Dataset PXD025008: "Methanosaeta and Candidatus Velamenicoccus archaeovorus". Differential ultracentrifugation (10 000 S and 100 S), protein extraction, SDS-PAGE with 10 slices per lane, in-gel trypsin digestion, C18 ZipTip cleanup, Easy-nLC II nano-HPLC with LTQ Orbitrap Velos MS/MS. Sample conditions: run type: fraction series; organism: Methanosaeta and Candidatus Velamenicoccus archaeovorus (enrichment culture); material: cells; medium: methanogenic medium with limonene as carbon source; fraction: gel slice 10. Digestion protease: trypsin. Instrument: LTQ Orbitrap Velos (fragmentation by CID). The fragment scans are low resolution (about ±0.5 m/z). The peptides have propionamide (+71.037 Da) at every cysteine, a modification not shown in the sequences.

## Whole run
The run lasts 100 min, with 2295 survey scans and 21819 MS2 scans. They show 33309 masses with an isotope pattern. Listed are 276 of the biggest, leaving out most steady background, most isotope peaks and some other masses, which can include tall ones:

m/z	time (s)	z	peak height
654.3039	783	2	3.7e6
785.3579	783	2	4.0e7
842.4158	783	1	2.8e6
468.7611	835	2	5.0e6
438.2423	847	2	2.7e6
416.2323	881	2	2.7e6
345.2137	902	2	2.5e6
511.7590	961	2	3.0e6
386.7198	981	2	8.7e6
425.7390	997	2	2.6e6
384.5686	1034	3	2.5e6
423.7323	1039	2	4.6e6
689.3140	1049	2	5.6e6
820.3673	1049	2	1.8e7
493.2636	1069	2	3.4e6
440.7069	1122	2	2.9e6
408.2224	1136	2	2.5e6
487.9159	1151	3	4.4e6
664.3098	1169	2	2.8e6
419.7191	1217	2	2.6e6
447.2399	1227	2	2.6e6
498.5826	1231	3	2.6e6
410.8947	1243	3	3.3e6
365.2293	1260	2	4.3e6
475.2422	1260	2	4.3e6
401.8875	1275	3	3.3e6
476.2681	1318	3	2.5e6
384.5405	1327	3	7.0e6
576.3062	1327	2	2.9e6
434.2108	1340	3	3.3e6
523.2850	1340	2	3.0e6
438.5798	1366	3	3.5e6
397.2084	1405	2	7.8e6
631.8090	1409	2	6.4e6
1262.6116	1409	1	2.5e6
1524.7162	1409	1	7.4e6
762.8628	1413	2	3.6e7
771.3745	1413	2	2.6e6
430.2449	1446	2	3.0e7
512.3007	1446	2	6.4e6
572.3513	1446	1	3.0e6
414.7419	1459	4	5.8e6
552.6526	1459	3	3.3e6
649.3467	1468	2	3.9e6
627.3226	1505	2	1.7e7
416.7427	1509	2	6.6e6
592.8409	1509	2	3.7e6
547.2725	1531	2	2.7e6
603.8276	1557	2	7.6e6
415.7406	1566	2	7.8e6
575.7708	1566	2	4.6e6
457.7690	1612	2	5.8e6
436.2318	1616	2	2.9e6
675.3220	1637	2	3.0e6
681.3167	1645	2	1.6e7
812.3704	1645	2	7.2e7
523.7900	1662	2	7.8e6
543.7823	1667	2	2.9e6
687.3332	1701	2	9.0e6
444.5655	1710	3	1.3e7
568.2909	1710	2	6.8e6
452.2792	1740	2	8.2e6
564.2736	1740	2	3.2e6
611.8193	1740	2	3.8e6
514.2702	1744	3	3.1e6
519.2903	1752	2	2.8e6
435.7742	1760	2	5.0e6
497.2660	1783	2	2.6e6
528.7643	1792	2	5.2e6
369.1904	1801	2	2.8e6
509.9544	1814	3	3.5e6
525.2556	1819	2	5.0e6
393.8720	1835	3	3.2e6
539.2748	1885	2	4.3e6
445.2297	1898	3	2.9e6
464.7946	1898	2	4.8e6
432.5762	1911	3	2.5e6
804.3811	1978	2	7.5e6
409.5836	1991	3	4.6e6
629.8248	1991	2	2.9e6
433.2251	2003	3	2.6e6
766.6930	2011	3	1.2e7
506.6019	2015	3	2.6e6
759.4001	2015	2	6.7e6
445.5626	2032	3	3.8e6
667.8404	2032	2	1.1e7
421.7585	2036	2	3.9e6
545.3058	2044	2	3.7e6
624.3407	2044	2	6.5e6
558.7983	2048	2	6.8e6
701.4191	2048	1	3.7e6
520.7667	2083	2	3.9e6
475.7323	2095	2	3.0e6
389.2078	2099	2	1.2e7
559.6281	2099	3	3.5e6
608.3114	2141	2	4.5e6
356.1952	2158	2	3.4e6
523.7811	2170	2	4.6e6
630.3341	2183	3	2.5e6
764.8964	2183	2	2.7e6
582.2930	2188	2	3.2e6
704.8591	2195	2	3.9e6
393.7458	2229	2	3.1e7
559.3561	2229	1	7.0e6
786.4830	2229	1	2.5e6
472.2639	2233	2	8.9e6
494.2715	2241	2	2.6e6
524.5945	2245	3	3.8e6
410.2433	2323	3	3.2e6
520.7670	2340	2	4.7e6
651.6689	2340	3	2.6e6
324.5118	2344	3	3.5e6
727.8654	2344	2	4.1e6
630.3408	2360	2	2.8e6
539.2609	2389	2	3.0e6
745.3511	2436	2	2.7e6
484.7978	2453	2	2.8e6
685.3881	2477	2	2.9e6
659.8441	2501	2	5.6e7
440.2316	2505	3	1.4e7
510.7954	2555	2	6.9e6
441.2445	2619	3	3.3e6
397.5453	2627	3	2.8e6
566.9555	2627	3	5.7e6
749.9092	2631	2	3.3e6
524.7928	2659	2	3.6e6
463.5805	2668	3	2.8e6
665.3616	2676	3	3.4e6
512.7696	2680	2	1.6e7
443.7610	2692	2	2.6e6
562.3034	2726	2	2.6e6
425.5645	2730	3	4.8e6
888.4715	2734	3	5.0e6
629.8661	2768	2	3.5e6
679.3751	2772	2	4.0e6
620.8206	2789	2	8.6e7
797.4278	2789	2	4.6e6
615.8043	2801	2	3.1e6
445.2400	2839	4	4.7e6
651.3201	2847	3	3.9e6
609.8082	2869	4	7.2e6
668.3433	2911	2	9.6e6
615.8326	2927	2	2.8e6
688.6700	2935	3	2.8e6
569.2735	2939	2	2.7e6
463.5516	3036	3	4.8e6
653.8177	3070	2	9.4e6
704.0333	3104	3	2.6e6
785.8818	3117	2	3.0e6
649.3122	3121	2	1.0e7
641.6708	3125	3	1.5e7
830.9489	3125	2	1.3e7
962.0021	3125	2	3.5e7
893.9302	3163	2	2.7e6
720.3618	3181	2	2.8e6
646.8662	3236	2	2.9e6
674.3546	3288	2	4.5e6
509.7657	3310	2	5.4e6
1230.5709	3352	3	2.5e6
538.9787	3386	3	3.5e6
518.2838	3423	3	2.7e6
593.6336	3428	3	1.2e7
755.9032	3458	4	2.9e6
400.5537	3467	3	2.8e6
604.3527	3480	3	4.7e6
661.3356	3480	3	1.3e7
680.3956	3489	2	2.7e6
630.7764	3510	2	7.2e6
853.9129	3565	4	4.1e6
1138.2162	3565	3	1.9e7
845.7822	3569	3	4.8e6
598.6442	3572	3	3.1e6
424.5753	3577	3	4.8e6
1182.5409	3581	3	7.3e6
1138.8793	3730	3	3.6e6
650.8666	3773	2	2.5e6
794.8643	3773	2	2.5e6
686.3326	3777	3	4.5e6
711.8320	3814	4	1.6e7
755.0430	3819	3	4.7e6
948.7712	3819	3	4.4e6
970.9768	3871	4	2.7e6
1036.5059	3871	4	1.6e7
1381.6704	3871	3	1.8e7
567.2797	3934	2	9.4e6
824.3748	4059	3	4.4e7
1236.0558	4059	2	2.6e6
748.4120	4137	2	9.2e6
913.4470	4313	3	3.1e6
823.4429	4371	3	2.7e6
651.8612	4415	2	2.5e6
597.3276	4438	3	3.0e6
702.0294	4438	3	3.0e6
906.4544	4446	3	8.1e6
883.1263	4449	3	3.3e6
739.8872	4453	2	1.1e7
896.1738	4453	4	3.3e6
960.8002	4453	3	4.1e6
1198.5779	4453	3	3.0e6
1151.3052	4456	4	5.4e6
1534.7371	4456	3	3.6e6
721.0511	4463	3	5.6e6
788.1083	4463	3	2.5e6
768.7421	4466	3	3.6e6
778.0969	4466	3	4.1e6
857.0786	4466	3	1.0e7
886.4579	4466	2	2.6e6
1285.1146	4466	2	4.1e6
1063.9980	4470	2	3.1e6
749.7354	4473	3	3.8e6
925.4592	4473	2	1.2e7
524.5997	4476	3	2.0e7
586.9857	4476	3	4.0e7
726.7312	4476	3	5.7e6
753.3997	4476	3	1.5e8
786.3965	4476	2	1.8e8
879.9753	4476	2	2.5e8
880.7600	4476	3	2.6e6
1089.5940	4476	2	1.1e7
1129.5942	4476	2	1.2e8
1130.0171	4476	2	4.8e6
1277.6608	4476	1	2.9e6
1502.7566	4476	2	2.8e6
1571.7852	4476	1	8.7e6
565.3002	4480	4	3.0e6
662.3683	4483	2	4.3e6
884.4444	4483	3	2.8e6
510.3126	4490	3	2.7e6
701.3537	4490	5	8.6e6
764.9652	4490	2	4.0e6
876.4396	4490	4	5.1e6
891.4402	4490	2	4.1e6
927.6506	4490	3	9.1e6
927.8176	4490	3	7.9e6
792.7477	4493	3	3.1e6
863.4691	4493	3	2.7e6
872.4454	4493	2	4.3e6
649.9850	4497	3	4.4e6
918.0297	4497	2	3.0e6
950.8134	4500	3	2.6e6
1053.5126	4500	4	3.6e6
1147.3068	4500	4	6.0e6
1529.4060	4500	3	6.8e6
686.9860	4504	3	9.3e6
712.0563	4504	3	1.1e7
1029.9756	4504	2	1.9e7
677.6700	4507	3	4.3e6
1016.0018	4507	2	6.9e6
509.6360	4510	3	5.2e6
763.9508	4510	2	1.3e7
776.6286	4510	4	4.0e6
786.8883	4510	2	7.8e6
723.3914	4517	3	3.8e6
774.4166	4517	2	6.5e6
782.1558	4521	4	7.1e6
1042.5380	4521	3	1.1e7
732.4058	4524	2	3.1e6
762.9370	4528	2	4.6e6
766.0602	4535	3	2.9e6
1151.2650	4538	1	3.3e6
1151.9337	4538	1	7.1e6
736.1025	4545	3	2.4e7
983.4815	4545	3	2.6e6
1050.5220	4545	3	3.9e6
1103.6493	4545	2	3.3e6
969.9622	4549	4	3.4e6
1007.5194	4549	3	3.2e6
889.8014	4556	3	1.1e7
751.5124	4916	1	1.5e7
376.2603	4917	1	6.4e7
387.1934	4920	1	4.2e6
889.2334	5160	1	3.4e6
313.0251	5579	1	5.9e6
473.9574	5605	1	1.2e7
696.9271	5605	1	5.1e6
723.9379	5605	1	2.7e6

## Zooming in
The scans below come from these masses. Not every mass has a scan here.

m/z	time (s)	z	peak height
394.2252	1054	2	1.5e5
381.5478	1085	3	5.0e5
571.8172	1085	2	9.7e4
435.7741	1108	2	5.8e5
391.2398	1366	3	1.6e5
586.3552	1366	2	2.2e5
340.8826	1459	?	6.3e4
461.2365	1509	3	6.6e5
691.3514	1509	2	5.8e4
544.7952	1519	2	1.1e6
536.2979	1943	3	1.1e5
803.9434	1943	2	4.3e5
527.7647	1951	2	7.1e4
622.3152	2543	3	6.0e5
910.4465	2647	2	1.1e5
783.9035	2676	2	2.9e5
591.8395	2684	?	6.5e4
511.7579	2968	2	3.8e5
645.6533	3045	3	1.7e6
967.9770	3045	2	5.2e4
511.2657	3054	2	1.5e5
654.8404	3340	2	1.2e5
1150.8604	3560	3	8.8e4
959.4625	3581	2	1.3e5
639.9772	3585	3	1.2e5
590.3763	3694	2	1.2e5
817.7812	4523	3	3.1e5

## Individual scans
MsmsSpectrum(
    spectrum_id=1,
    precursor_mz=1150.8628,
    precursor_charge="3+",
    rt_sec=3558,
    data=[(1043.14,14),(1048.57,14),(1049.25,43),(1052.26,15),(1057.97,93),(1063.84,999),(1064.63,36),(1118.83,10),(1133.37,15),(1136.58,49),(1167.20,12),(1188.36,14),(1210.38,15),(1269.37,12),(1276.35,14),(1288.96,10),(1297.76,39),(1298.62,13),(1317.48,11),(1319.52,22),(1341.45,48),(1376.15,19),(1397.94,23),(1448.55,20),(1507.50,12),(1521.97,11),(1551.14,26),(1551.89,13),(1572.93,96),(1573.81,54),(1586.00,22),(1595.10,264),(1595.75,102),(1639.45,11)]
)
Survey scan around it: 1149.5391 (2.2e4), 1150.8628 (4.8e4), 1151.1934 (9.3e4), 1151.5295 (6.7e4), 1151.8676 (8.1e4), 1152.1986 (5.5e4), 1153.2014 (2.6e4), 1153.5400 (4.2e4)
Candidate: unknown

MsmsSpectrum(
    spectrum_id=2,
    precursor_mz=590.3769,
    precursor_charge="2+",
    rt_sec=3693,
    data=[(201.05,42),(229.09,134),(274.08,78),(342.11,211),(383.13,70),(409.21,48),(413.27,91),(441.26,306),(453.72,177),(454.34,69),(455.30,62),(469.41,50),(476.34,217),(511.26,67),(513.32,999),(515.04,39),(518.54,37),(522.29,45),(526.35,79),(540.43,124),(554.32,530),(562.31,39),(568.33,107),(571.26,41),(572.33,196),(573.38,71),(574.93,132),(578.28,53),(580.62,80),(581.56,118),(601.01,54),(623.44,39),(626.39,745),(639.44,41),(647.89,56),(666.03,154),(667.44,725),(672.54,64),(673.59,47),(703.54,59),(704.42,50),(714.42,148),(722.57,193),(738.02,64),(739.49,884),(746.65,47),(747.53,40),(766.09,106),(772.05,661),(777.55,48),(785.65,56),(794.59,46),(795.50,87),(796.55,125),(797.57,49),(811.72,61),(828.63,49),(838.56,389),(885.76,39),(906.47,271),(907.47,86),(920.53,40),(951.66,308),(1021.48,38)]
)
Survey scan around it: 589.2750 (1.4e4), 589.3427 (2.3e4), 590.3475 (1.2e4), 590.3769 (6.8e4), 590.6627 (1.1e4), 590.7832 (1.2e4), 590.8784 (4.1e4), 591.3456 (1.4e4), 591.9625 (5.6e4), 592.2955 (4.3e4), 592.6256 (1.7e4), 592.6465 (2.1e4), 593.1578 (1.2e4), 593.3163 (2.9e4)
Candidate: VEIVILPQLR [near certain, 99%]
Explained peaks: 513.32: y4 | 739.49: y6 | 626.39: y5 | 667.44: b6 | 554.32: b5 | 838.56: y7 | 951.66: y8 | 441.26: b4 | 476.34: y8++ | 342.11: b3 | 229.09: b2 | 581.56: parent-H2O++ | 413.27: a4 | 526.35: a5 | 201.05: a2 | 639.44: a6

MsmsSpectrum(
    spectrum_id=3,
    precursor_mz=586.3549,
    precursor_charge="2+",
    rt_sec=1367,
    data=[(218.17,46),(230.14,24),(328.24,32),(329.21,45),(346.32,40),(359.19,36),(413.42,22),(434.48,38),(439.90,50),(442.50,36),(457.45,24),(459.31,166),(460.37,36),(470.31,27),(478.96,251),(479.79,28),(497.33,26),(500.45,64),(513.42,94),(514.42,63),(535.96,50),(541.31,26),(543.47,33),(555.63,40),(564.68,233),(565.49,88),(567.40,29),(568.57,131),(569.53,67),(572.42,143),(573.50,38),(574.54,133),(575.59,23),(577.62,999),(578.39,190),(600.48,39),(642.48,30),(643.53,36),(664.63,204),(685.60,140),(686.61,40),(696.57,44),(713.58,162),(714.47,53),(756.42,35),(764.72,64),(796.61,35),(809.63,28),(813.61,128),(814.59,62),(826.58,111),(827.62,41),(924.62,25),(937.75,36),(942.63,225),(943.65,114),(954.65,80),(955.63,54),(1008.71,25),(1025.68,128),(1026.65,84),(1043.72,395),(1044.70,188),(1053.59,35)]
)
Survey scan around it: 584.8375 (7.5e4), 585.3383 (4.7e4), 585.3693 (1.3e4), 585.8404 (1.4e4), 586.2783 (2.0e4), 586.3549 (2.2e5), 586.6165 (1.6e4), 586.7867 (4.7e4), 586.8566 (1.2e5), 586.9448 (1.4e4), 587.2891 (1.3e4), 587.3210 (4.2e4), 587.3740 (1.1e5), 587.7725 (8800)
Candidate: KTEQLILQAK [near certain, 99%]
Explained peaks: 577.62: parent-H2O++ | 1043.72: y9 | 942.63: y8 | 1044.70: y9 isotope | 459.31: y4 or a4 | 713.58: b6 | 572.42: y5 | 685.60: y6 | 1025.68: b9 | 813.61: y7 | 943.65: y8 isotope | 826.58: b7 | 513.42: b9++ or y9-H2O++ | 954.65: b8 | 814.59: y7 isotope | 955.63: b8 isotope | 714.47: b6 isotope | 218.17: y2 | 329.21: y3-NH3 | 696.57: b6-NH3 | 827.62: b7 isotope | 346.32: y3 | 686.61: y6 isotope | 600.48: b5 | 573.50: y5 isotope | 359.19: b3 | 796.61: y7-NH3 | 328.24: y3-H2O | 809.63: b7-NH3 | 470.31: b4-NH3 | 1008.71: b9-NH3 | 924.62: y8-H2O | 230.14: b2

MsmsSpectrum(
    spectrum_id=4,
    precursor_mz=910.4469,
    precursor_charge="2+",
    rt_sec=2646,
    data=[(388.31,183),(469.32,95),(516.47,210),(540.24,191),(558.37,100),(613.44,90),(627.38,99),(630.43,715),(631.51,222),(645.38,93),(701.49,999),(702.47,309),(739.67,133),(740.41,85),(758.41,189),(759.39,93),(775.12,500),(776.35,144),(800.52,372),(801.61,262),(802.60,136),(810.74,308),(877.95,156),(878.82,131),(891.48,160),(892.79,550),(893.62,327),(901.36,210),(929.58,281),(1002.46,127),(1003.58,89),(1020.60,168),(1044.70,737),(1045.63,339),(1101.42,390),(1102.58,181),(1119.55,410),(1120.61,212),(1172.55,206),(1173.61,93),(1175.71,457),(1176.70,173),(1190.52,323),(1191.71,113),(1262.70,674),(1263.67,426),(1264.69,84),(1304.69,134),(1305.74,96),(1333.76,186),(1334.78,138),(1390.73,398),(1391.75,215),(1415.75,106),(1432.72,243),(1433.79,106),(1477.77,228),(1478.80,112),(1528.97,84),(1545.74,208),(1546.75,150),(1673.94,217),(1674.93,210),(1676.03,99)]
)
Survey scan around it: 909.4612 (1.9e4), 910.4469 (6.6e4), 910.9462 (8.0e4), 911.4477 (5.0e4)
Candidate: SLAASGASMDEVANQIQK [near certain, 99%]
Explained peaks: 701.49: y6 | 1044.70: y9 | 630.43: y5 | 1262.70: y11 | 775.12: y15++ | 1175.71: y10 | 1263.67: y11 isotope | 1119.55: b12 | 1390.73: y13 | 800.52: y7 | 1045.63: y9 isotope | 1190.52: b13 | 702.47: y6 isotope | 810.74: y16++ | 929.58: y8 | 1432.72: b15 | 1477.77: y14 | 631.51: y5 isotope | 1673.94: b17 | 1391.75: y13 isotope | 1120.61: b12 isotope | 901.36: parent-H2O++ | 516.47: y4 | 1674.93: b17 isotope | 1545.74: b16 | 1172.55: b13-H2O | 758.41: b9-H2O | 1333.76: y12 | 388.31: y3 | 1176.70: y10 isotope | 1020.60: b11 | 891.48: b10 | 1546.75: b16 isotope | 1334.78: y12 isotope | 1304.69: b14 | 739.67: y14++ | 1002.46: b11-H2O | 1191.71: b13 isotope | 1478.80: y14 isotope | 1433.79: b15 isotope | 1415.75: b15-NH3 | 558.37: b7 | 627.38: b8-H2O | 1305.74: b14 isotope | 469.32: b6-H2O | 759.39: b9-H2O isotope | 1173.61: b13-H2O isotope | 645.38: b8 | 613.44: y5-NH3 | 1003.58: b11-H2O isotope

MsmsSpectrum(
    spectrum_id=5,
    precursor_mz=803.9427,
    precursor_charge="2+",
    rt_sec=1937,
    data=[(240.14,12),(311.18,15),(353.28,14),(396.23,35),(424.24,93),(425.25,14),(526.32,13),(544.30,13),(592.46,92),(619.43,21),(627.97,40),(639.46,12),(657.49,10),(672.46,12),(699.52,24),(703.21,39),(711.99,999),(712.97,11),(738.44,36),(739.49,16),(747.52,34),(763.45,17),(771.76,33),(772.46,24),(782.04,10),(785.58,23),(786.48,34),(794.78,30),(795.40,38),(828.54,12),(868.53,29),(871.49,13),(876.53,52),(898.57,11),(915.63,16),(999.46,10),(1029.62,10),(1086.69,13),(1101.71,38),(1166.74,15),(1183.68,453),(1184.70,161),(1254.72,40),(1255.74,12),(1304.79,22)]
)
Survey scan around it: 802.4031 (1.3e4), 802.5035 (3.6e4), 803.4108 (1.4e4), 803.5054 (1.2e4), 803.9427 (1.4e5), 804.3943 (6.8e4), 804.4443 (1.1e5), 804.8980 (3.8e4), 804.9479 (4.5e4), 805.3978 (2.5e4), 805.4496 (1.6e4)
Candidate: IAPAAPGNSEPVTVGVK [near certain, 99%]
Explained peaks: 711.99: y15++ | 1183.68: y12 | 1184.70: y12 isotope | 424.24: b5 | 592.46: y12++ | 627.97: y13++ | 1254.72: y13 | 738.44: y16-H2O++ | 396.23: a5 | 747.52: y16++ | 699.52: y7 | 1304.79: b14 | 353.28: b4 | 425.25: b5 isotope | 1255.74: y13 isotope

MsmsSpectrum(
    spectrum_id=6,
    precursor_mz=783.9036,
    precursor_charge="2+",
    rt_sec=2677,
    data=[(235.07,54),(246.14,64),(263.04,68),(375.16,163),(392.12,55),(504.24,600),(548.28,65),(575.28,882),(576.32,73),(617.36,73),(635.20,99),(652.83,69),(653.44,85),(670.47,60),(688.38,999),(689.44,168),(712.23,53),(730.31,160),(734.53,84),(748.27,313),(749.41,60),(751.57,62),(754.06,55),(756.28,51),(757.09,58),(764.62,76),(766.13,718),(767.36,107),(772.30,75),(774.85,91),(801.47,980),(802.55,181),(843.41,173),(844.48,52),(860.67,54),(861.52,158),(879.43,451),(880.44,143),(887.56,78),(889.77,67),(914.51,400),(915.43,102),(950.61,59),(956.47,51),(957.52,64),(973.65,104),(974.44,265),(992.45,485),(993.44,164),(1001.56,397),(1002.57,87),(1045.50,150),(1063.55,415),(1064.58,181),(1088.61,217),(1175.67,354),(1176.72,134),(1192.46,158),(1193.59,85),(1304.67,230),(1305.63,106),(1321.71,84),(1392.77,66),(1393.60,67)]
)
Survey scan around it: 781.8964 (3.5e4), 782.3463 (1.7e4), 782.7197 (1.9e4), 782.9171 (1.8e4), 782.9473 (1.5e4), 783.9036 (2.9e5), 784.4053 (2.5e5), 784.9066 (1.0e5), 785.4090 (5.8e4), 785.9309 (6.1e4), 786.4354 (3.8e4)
Candidate: VYESSSLIIAEEAR [near certain, 99%]
Explained peaks: 688.38: y6 | 801.47: y7 | 575.28: y5 | 504.24: y4 | 992.45: b9 | 879.43: b8 | 1063.55: b10 | 914.51: y8 | 1001.56: y9 | 1175.67: y11 | 748.27: b7-H2O | 974.44: b9-H2O | 1304.67: y12 | 1088.61: y10 | 1064.58: b10 isotope | 802.55: y7 isotope | 689.44: y6 isotope | 993.44: b9 isotope | 375.16: y3 | 861.52: b8-H2O | 1192.46: b11 | 1045.50: b10-H2O | 880.44: b8 isotope | 1176.72: y11 isotope | 1305.63: y12 isotope | 915.43: y8 isotope | 635.20: b6-H2O | 774.85: parent-H2O++ | 1002.57: y9 isotope | 1193.59: b11 isotope | 1321.71: b12 | 734.53: y13++ | 576.32: y5 isotope | 652.83: y12++ | 263.04: b2 | 1393.60: b13 isotope | 1392.77: b13 | 548.28: b5-H2O | 246.14: y2 | 670.47: y6-H2O | 749.41: b7-H2O isotope | 392.12: b3 | 235.07: a2

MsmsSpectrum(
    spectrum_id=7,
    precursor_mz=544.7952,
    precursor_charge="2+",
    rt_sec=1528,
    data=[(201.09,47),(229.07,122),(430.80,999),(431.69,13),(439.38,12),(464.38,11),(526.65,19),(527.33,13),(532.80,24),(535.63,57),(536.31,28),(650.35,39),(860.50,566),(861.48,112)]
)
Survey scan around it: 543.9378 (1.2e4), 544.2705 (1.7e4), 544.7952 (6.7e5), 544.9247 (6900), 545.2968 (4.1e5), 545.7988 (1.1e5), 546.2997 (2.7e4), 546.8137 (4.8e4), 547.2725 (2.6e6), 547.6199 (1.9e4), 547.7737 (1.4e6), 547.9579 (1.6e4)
Candidate: VEPISVTESK [very likely, 90%]
Explained peaks: 430.80: y8++ | 860.50: y8 | 229.07: b2 | 861.48: y8 isotope | 201.09: a2 | 650.35: y6 | 439.38: b4 | 464.38: y4

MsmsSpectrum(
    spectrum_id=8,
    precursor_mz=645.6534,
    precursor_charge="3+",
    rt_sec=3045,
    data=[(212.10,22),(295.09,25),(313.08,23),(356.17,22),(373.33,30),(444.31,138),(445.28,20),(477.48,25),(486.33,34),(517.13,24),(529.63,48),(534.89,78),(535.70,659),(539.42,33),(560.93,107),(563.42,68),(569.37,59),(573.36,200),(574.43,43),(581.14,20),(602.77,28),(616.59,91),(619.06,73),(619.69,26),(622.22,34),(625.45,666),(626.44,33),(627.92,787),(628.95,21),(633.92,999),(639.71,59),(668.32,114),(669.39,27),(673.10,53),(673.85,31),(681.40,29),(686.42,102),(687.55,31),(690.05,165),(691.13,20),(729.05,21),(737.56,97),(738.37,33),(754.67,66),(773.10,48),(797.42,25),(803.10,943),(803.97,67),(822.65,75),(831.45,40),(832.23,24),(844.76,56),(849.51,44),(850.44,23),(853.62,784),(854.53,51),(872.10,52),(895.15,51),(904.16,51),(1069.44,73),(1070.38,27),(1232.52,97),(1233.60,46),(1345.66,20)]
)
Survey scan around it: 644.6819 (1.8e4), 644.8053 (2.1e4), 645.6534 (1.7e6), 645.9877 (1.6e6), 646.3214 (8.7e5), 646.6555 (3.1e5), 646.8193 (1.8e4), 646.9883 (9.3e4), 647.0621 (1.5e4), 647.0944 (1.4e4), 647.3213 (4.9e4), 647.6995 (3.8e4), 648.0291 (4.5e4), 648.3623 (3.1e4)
Candidate: QTTPEEERDYLEAVVR [near certain, 99%]
Explained peaks: 803.10: y13++ | 853.62: y14++ | 625.45: y10++ or b10++ | 535.70: y13+++ | 573.36: y5 | 690.05: y11++ | 444.31: y4 | 668.32: b6-H2O or y6-H2O | 560.93: y9++ | 686.42: y6 or b6 | 737.56: b12-H2O++ | 1232.52: b10-NH3 or y10-NH3 | 616.59: y10-H2O++ or b10-H2O++ | 754.67: y12++ | 904.16: y15++ | 849.51: y7 | 574.43: y5 isotope | 486.33: b8++ | 373.33: y3 | 797.42: b7-H2O | 850.44: y7 isotope | 313.08: b3-H2O | 212.10: b2-H2O | 445.28: y4 isotope

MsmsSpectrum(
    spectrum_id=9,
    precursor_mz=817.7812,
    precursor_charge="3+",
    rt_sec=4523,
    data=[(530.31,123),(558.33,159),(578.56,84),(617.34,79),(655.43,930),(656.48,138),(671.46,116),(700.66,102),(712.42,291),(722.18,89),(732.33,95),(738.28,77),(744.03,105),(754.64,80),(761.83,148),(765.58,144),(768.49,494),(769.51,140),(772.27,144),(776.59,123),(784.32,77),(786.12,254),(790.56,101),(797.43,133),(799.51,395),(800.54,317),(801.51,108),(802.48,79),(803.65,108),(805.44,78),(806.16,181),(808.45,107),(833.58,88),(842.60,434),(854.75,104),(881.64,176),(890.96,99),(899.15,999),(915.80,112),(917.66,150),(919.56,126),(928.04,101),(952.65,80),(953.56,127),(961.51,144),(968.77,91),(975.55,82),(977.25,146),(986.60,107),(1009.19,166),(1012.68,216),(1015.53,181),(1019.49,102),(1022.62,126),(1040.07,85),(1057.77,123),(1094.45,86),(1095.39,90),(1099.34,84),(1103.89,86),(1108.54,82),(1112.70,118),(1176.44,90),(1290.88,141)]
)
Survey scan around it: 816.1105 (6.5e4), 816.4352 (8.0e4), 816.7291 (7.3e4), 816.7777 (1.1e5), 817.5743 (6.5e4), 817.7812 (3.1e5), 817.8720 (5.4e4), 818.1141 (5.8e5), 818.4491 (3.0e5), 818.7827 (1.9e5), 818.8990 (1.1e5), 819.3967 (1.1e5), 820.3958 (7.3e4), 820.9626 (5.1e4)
Candidate: VYVGDLKGEFISDFILPALQAR [very likely, 90%]
Explained peaks: 899.15: b16++ | 655.43: y6 | 768.49: y7 | 842.60: b15++ | 712.42: b13++ | 786.12: b14++ | 881.64: y8 | 558.33: y5 | 961.51: b9 | 769.51: y7 isotope | 656.48: y6 isotope | 833.58: b15-H2O++ | 1103.89: b20++ | 1108.54: b10

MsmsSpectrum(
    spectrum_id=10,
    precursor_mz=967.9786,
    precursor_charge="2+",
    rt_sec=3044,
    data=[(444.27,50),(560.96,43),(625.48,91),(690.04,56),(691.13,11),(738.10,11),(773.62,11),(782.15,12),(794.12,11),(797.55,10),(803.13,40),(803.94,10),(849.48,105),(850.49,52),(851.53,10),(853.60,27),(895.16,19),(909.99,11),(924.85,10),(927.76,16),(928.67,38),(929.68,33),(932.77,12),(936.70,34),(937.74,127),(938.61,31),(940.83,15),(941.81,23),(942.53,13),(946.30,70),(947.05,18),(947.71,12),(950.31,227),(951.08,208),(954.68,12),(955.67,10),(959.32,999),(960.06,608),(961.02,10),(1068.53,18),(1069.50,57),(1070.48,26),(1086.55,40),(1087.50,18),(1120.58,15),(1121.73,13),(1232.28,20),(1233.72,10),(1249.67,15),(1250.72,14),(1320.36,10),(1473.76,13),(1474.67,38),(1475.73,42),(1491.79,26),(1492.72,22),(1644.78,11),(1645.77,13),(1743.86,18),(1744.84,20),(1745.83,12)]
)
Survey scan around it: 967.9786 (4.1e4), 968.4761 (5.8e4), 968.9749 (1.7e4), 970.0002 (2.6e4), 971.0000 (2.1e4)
The same neutral mass as scan 8, in a different charge state and at about the same time. Shared peaks include that scan's y4, y7, y9++, y11++, y13++ and y14++.
Candidate: QTTPEEERDYLEAVVR [near certain, 99%]
Explained peaks: 959.32: parent-H2O++ | 849.48: y7 | 625.48: y10++ or b10++ | 1069.50: b9-NH3 | 690.04: y11++ | 850.49: y7 isotope | 444.27: y4 | 560.96: y9++ | 1475.73: b12-NH3 isotope | 803.13: y13++ | 1086.55: b9 | 1474.67: b12-NH3 | 853.60: y14++ | 1070.48: b9-NH3 isotope | 1491.79: b12 | 1492.72: b12 isotope | 1087.50: b9 isotope

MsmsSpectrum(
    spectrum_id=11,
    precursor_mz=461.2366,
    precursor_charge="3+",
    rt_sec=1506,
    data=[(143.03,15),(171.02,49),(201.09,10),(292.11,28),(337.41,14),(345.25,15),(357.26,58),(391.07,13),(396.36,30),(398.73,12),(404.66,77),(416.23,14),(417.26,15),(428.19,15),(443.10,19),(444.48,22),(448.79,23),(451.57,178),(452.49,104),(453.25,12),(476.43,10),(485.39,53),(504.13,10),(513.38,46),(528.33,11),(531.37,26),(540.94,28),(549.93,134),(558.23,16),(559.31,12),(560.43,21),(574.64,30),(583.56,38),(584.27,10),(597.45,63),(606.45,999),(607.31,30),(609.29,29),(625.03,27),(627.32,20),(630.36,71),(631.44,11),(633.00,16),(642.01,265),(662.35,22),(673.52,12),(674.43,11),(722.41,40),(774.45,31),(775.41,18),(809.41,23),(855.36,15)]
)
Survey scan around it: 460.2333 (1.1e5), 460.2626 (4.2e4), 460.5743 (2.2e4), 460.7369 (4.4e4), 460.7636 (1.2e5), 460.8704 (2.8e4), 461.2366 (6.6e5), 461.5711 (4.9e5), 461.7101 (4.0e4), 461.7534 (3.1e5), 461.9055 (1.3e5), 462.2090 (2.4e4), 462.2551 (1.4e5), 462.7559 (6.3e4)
Candidate: VAIEGHTDSDPIK [near certain, 99%]
Explained peaks: 606.45: y11++ | 642.01: y12++ | 549.93: y10++ | 357.26: y3 | 485.39: y9++ | 171.02: b2 | 513.38: b10++ | 609.29: b12-H2O++

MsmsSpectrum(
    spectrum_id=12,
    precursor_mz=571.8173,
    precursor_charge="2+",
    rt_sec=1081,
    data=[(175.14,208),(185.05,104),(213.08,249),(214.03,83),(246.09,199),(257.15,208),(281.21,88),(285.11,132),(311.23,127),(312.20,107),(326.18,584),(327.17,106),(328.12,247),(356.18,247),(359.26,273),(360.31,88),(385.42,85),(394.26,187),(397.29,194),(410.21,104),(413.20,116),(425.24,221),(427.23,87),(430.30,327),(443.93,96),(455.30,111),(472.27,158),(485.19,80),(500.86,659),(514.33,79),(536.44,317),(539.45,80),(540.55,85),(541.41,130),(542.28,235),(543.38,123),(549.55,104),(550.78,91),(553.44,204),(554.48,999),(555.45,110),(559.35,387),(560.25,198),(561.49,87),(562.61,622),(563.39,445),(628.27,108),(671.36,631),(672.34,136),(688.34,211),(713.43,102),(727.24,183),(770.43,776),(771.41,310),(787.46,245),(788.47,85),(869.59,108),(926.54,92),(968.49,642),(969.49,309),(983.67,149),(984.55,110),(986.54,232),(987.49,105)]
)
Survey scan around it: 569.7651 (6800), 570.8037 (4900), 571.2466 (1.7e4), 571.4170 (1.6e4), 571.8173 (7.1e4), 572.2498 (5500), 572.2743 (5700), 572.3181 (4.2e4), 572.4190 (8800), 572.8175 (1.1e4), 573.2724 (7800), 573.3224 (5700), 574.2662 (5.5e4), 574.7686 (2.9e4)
Candidate: AAGGVVEEVRR [near certain, 99%]
Explained peaks: 770.43: y6-NH3 | 500.86: y9++ | 968.49: b10 | 671.36: y5-NH3 | 562.61: parent-H2O++ | 559.35: y4 | 430.30: y3 | 536.44: y10++ | 771.41: y6-NH3 isotope | 969.49: b10 isotope | 356.18: b5 | 787.46: y6 | 542.28: y4-NH3 | 688.34: y5 | 175.14: y1 | 257.15: b4 | 394.26: y6++ | 472.27: y8++ | 672.34: y5-NH3 isotope | 455.30: b6 | 713.43: b8 | 443.93: y7++ | 926.54: y8-NH3 | 788.47: y6 isotope

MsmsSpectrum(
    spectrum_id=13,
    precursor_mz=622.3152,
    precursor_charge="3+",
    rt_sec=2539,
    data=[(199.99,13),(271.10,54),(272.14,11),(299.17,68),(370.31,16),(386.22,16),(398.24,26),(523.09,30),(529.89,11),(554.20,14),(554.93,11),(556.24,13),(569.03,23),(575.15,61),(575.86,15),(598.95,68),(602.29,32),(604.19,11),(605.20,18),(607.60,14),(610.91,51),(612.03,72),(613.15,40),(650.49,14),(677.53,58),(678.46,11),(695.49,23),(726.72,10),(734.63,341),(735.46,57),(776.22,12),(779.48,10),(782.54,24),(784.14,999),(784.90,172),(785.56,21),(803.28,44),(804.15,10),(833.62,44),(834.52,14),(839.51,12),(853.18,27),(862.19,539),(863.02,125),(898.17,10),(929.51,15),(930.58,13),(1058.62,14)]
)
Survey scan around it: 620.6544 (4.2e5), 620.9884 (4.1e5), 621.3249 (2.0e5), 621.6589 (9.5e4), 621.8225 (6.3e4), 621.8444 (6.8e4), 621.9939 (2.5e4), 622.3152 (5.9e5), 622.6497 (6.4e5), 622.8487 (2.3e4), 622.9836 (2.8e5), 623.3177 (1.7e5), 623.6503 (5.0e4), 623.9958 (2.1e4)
Candidate: none found

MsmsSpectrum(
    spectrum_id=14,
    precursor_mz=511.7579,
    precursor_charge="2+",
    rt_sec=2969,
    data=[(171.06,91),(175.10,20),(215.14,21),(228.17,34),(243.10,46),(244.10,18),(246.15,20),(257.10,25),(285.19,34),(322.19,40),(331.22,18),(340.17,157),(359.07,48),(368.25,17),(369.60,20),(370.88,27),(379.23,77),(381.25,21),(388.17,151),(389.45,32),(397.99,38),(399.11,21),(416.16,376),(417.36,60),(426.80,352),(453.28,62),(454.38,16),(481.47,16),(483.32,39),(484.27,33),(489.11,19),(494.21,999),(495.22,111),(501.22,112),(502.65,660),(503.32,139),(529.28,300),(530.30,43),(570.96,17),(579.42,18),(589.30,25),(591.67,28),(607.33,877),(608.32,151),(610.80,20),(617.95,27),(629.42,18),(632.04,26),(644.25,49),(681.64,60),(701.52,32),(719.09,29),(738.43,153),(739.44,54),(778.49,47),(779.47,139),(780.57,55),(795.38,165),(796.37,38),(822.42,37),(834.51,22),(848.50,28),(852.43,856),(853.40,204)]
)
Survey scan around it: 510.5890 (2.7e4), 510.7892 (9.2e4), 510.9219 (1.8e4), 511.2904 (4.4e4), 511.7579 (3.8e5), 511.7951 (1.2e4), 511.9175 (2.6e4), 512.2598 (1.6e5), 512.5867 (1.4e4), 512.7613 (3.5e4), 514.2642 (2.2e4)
Candidate: GLGGMLN[Deamidated]GFR [near certain, 99%]
Explained peaks: 494.21: y4 | 607.33: y5 | 852.43: y8 | 502.65: parent-H2O++ | 416.16: b5 | 426.80: y8++ | 529.28: b6 | 853.40: y8 isotope | 795.38: y7 | 738.43: y6 | 608.32: y5 isotope | 388.17: a5 | 495.22: y4 isotope | 171.06: b2 | 379.23: y3 | 417.36: b5 isotope | 739.44: y6 isotope | 644.25: b7 | 530.30: b6 isotope | 322.19: y2 | 483.32: y9++ | 796.37: y7 isotope | 228.17: b3 | 285.19: b4 | 848.50: b9 | 257.10: a4 | 589.30: y5-H2O | 175.10: y1

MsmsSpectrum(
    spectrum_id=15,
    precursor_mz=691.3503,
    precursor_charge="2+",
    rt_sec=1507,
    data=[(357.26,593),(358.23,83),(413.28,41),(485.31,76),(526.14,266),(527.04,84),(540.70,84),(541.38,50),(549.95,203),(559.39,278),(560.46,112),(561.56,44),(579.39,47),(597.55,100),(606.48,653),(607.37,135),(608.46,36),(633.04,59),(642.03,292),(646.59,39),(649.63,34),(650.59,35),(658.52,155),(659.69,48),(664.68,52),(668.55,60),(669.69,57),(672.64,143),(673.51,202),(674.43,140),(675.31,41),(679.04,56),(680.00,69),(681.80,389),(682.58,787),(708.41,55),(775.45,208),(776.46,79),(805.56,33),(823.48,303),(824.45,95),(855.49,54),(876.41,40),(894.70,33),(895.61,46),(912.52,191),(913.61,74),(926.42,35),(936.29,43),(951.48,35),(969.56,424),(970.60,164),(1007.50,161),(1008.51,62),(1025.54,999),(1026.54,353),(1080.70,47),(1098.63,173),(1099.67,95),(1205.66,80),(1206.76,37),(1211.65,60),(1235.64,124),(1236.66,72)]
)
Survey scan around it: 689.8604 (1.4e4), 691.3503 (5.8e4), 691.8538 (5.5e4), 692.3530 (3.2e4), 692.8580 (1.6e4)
Same neutral mass as scan 11, at another charge and at about the same time. The peaks in common include that scan's y3, y9++, y10++, y11++ and y12++.
Candidate: VAIEGHTDSDPIK [near certain, 99%]
Explained peaks: 1025.54: b10 | 682.58: parent-H2O++ | 606.48: y11++ | 357.26: y3 | 969.56: y9 | 1026.54: b10 isotope | 823.48: b8 | 642.03: y12++ | 559.39: y5 | 775.45: y7 | 549.95: y10++ | 912.52: y8 | 1098.63: y10 | 970.60: y9 isotope | 1007.50: b10-H2O | 674.43: y6 | 1235.64: b12 | 560.46: y5 isotope | 597.55: y11-H2O++ | 824.45: b8 isotope | 1099.67: y10 isotope | 358.23: y3 isotope | 776.46: y7 isotope | 485.31: y9++ | 913.61: y8 isotope | 1236.66: b12 isotope | 1008.51: b10-H2O isotope | 1211.65: y11 | 708.41: b7 | 541.38: y5-H2O | 1080.70: y10-H2O | 579.39: a6 | 675.31: y6 isotope | 413.28: b4 | 951.48: y9-H2O | 805.56: b8-H2O

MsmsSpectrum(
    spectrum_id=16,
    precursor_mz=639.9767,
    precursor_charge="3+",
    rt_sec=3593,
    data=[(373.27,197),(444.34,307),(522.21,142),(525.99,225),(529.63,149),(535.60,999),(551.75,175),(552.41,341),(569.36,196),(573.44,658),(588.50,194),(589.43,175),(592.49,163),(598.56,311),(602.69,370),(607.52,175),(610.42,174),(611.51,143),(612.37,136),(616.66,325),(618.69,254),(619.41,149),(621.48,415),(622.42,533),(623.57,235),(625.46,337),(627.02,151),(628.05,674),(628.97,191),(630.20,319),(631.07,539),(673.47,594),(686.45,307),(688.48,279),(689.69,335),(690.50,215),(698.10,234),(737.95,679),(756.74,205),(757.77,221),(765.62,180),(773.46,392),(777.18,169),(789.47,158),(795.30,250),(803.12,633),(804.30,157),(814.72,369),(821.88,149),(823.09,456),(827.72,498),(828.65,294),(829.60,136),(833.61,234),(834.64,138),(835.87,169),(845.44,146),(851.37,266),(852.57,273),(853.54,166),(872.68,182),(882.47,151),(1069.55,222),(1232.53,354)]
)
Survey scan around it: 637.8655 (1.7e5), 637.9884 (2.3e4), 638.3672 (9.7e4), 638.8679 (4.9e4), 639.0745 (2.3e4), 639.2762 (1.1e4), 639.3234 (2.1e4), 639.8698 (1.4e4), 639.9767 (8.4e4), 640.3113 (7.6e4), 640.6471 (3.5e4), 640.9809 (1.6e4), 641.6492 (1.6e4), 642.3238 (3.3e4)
Relative to scan 8, the neutral mass is about 17.03 Da lighter. Recurring here: that scan's y3, y4, y5, y11++ and y13++.
Candidate: [Gln->pyro-Glu]-QTTPEEERDYLEAVVR [near certain, 99%]
Explained peaks: 535.60: b9++ or y13+++ | 737.95: b12++ | 573.44: y5 | 803.12: y13++ | 673.47: b11++ | 823.09: b14++ | 773.46: b13++ | 1232.53: b10 | 625.46: y10++ | 689.69: y11++ | 616.66: b10++ | 686.45: y6 | 444.34: y4 | 1069.55: b9 | 373.27: y3 | 872.68: b15++ | 522.21: b5-H2O

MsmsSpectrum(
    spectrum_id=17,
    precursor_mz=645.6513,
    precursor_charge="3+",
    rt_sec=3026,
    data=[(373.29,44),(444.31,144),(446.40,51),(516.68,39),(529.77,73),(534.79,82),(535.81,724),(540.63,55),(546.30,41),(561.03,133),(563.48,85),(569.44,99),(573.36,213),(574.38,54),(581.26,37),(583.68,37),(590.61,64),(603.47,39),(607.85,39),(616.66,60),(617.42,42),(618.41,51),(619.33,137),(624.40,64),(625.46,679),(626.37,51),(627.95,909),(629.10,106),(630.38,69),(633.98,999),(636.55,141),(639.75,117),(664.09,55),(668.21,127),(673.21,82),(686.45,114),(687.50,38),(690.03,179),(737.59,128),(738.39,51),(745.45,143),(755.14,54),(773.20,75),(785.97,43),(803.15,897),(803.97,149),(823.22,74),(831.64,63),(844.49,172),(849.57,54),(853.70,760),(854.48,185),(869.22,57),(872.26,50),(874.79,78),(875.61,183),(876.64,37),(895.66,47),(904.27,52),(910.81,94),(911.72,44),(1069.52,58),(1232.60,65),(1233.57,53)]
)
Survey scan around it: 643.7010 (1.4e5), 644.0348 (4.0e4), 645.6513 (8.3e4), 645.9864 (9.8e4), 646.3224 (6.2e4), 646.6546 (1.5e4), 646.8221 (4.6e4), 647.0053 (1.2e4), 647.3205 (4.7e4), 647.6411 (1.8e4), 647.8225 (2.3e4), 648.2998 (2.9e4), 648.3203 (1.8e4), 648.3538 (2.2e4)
Same precursor as scan 8 and at about the same time. Recurring here: that scan's y5, y7, y9++, y11++, y13++, y13+++, y14++ and y15++.
Candidate: QTTPEEERDYLEAVVR [near certain, 99%]
Explained peaks: 803.15: y13++ | 853.70: y14++ | 535.81: y13+++ | 625.46: y10++ or b10++ | 573.36: y5 | 690.03: y11++ | 844.49: y14-H2O++ | 444.31: y4 | 745.45: y12-H2O++ | 561.03: y9++ | 737.59: b12-H2O++ | 639.75: parent-H2O+++ | 686.45: y6 | 569.44: y14+++ | 534.79: b9-H2O++ | 673.21: b11-H2O++ or b11-NH3++ | 849.57: y7 | 574.38: y5 isotope | 904.27: y15++ | 373.29: y3 | 687.50: y6 isotope

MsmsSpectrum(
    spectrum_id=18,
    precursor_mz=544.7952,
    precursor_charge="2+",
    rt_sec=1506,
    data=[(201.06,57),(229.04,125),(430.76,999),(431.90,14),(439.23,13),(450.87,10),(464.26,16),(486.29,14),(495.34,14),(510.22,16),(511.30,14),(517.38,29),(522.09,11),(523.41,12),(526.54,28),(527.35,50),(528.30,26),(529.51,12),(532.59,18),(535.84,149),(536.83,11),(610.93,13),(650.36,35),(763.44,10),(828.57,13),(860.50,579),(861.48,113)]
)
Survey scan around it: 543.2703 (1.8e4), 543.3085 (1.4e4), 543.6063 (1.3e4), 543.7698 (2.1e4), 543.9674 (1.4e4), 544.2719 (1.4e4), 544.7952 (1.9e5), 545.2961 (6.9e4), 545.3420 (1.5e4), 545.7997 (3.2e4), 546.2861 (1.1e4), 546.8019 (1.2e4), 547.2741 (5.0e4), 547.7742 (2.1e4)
The same precursor as scan 7 and at about the same time. Shared peaks include that scan's b2, y4, y6, y8 and y8++.
Candidate: VEPISVTESK [near certain, 99%]
Explained peaks: 430.76: y8++ | 860.50: y8 | 535.84: parent-H2O++ | 229.04: b2 | 861.48: y8 isotope | 201.06: a2 | 650.36: y6 | 464.26: y4

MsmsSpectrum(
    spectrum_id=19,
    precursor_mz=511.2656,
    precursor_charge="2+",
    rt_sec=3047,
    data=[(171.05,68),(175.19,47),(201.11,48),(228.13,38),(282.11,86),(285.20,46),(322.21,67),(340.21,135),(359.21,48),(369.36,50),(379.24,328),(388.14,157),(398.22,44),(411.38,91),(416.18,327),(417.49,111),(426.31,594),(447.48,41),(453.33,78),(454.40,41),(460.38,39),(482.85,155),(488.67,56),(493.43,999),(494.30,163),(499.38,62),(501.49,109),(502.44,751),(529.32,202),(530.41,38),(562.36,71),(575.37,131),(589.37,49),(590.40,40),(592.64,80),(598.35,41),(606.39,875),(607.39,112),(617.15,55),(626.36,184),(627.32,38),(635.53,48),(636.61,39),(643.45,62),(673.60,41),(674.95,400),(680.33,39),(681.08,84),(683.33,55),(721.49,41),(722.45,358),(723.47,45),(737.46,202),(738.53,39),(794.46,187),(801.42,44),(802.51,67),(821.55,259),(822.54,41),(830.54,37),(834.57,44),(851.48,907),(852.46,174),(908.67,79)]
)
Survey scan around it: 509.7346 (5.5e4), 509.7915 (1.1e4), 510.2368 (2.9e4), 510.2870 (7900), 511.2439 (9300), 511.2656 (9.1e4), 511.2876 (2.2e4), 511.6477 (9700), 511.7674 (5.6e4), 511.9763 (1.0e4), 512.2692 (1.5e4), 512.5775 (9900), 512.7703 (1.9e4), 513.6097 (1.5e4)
Against scan 14, this peptide measures about 0.98 Da lighter. Shared peaks include that scan's b4, b5, b6, y1, y2, y3, y8++ and y9++.
Candidate: GLGGMLNGFR [near certain, 99%]
Explained peaks: 493.43: y4 | 851.48: y8 | 606.39: y5 | 502.44: parent-H2O++ | 426.31: y8++ | 379.24: y3 | 416.18: b5 | 529.32: b6 | 737.46: y6 | 794.46: y7 | 626.36: b7-NH3 | 852.46: y8 isotope | 494.30: y4 isotope | 482.85: y9++ | 607.39: y5 isotope | 322.21: y2 | 643.45: b7 | 683.33: b8-NH3 | 369.36: y6++ | 589.37: y5-NH3 | 175.19: y1 | 285.20: b4 | 398.22: b5-H2O | 738.53: y6 isotope | 627.32: b7-NH3 isotope | 530.41: b6 isotope | 228.13: b3

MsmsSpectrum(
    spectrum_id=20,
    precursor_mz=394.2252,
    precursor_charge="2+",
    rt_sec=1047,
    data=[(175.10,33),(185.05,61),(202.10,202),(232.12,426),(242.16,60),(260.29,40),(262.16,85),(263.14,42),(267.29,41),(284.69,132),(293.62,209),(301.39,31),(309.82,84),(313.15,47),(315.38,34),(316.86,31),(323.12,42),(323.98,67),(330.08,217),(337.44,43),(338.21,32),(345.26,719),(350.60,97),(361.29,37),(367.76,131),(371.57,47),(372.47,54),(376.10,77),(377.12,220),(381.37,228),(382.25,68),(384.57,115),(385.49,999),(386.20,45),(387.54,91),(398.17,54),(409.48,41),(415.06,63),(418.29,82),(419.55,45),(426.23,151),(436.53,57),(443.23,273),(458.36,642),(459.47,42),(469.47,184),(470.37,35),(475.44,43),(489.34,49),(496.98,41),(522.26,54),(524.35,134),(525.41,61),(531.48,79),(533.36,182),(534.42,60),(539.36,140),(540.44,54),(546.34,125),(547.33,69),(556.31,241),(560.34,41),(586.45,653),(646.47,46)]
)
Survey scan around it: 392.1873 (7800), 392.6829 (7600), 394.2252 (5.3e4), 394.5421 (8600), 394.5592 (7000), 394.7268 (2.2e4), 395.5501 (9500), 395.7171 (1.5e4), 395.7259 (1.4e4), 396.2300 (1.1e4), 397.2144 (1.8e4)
Candidate: SNQIIGR [near certain, 99%]
Explained peaks: 385.49: parent-H2O++ | 345.26: y3 | 586.45: y5 | 458.36: y4 | 232.12: y2 | 443.23: b4 | 556.31: b5 | 330.08: b3 | 293.62: y5++ | 202.10: b2 | 426.23: b4-NH3 | 539.36: b5-NH3 | 185.05: b2-NH3 | 540.44: b5-NH3 isotope | 313.15: b3-NH3 | 459.47: y4 isotope | 175.10: y1

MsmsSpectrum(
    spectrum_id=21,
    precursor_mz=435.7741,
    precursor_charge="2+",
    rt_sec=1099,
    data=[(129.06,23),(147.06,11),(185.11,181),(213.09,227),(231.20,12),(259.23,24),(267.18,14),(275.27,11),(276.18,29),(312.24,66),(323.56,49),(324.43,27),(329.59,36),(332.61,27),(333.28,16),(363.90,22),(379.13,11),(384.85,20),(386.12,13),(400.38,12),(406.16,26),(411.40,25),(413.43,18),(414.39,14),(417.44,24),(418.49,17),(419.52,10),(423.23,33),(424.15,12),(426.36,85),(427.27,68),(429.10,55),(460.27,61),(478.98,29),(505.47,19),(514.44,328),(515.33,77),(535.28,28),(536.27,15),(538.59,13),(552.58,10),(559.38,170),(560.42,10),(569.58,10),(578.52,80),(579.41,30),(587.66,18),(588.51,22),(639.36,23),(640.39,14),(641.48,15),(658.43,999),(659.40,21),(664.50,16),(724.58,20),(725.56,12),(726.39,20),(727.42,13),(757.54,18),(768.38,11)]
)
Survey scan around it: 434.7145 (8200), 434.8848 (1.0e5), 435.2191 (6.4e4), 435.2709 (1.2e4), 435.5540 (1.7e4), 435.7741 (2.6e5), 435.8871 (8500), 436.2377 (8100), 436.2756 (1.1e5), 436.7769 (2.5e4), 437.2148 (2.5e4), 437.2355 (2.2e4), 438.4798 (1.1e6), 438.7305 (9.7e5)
Candidate: LVVVNAQK [near certain, 99%]
Explained peaks: 658.43: y6 | 213.09: b2 | 185.11: a2 | 559.38: y5 | 578.52: b6-H2O | 312.24: b3 | 460.27: y4 | 411.40: b4 | 129.06: y1-H2O | 659.40: y6 isotope | 560.42: y5 isotope

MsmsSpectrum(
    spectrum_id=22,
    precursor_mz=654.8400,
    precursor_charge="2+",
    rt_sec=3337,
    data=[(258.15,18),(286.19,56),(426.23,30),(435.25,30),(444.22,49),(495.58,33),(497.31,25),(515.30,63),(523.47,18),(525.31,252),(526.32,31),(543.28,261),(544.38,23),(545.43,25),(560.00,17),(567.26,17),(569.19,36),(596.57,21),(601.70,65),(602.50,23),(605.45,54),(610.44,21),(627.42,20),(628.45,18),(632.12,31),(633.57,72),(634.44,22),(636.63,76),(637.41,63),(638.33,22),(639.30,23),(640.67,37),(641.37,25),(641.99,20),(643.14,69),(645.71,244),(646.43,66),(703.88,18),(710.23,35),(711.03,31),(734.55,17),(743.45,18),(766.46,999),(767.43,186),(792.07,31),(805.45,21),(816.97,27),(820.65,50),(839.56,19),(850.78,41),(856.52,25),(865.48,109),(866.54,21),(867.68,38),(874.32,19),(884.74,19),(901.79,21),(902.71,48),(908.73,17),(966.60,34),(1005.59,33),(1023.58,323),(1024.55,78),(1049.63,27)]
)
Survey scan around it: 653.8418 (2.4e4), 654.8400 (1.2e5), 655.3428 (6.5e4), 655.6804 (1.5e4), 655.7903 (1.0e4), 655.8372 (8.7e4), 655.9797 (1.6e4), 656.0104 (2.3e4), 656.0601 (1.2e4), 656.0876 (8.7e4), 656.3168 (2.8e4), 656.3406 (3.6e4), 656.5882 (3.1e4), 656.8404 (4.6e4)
Candidate: VWGTVPSFYPR [near certain, 99%]
Explained peaks: 766.46: y6 | 1023.58: y9 | 543.28: b5 | 525.31: b5-H2O | 645.71: parent-H2O++ | 767.43: y6 isotope | 865.48: y7 | 1024.55: y9 isotope | 515.30: a5 | 286.19: b2 | 444.22: b4 | 966.60: y8 | 1005.59: y9-H2O | 526.32: b5-H2O isotope | 435.25: y3 | 426.23: b4-H2O | 856.52: b8-H2O | 544.38: b5 isotope | 866.54: y7 isotope | 258.15: a2

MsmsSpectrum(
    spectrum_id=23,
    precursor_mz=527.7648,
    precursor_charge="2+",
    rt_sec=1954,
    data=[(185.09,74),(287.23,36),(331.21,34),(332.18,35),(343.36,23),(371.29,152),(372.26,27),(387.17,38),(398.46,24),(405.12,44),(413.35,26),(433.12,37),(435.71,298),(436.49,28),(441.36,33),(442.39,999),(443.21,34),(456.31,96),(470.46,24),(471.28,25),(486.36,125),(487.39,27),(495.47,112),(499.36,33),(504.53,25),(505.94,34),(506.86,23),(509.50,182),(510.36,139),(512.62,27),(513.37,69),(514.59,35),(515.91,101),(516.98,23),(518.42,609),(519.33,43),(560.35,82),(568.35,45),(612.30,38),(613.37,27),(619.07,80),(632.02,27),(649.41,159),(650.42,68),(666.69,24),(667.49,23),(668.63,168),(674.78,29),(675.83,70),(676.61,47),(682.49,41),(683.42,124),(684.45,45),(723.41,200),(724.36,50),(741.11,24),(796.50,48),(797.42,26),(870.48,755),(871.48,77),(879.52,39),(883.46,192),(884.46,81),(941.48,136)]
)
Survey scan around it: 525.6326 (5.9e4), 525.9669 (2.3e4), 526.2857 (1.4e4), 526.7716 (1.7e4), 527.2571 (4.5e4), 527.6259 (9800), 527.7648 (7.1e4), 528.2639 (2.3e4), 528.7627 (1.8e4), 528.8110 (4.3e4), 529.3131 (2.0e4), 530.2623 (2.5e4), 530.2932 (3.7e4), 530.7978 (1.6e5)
Candidate: IAFYNDSPK [near certain, 98%]
Explained peaks: 870.48: y7 | 518.42: parent-H2O++ | 435.71: y7++ | 723.41: y6 | 941.48: y8 | 495.47: b4 | 560.35: y5 | 871.48: y7 isotope | 332.18: b3 | 331.21: y3 | 471.28: y8++

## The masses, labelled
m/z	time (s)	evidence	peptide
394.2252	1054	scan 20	SNQIIGR
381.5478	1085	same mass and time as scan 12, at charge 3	AAGGVVEEVRR
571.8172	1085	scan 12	AAGGVVEEVRR
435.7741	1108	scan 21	LVVVNAQK
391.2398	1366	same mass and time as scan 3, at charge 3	KTEQLILQAK
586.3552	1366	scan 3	KTEQLILQAK
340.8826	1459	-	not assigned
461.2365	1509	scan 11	VAIEGHTDSDPIK
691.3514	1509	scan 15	VAIEGHTDSDPIK
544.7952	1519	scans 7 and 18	VEPISVTESK
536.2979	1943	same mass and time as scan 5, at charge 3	IAPAAPGNSEPVTVGVK
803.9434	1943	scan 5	IAPAAPGNSEPVTVGVK
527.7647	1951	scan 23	IAFYNDSPK
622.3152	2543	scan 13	not assigned
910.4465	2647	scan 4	SLAASGASMDEVANQIQK
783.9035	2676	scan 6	VYESSSLIIAEEAR
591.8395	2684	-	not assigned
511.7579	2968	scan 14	GLGGMLN[Deamidated]GFR
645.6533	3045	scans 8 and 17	QTTPEEERDYLEAVVR
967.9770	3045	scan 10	QTTPEEERDYLEAVVR
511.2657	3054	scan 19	GLGGMLNGFR
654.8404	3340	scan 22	VWGTVPSFYPR
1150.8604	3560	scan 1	not assigned
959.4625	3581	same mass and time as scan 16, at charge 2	[Gln->pyro-Glu]-QTTPEEERDYLEAVVR
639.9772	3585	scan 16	[Gln->pyro-Glu]-QTTPEEERDYLEAVVR
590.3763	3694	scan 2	VEIVILPQLR
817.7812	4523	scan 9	VYVGDLKGEFISDFILPALQAR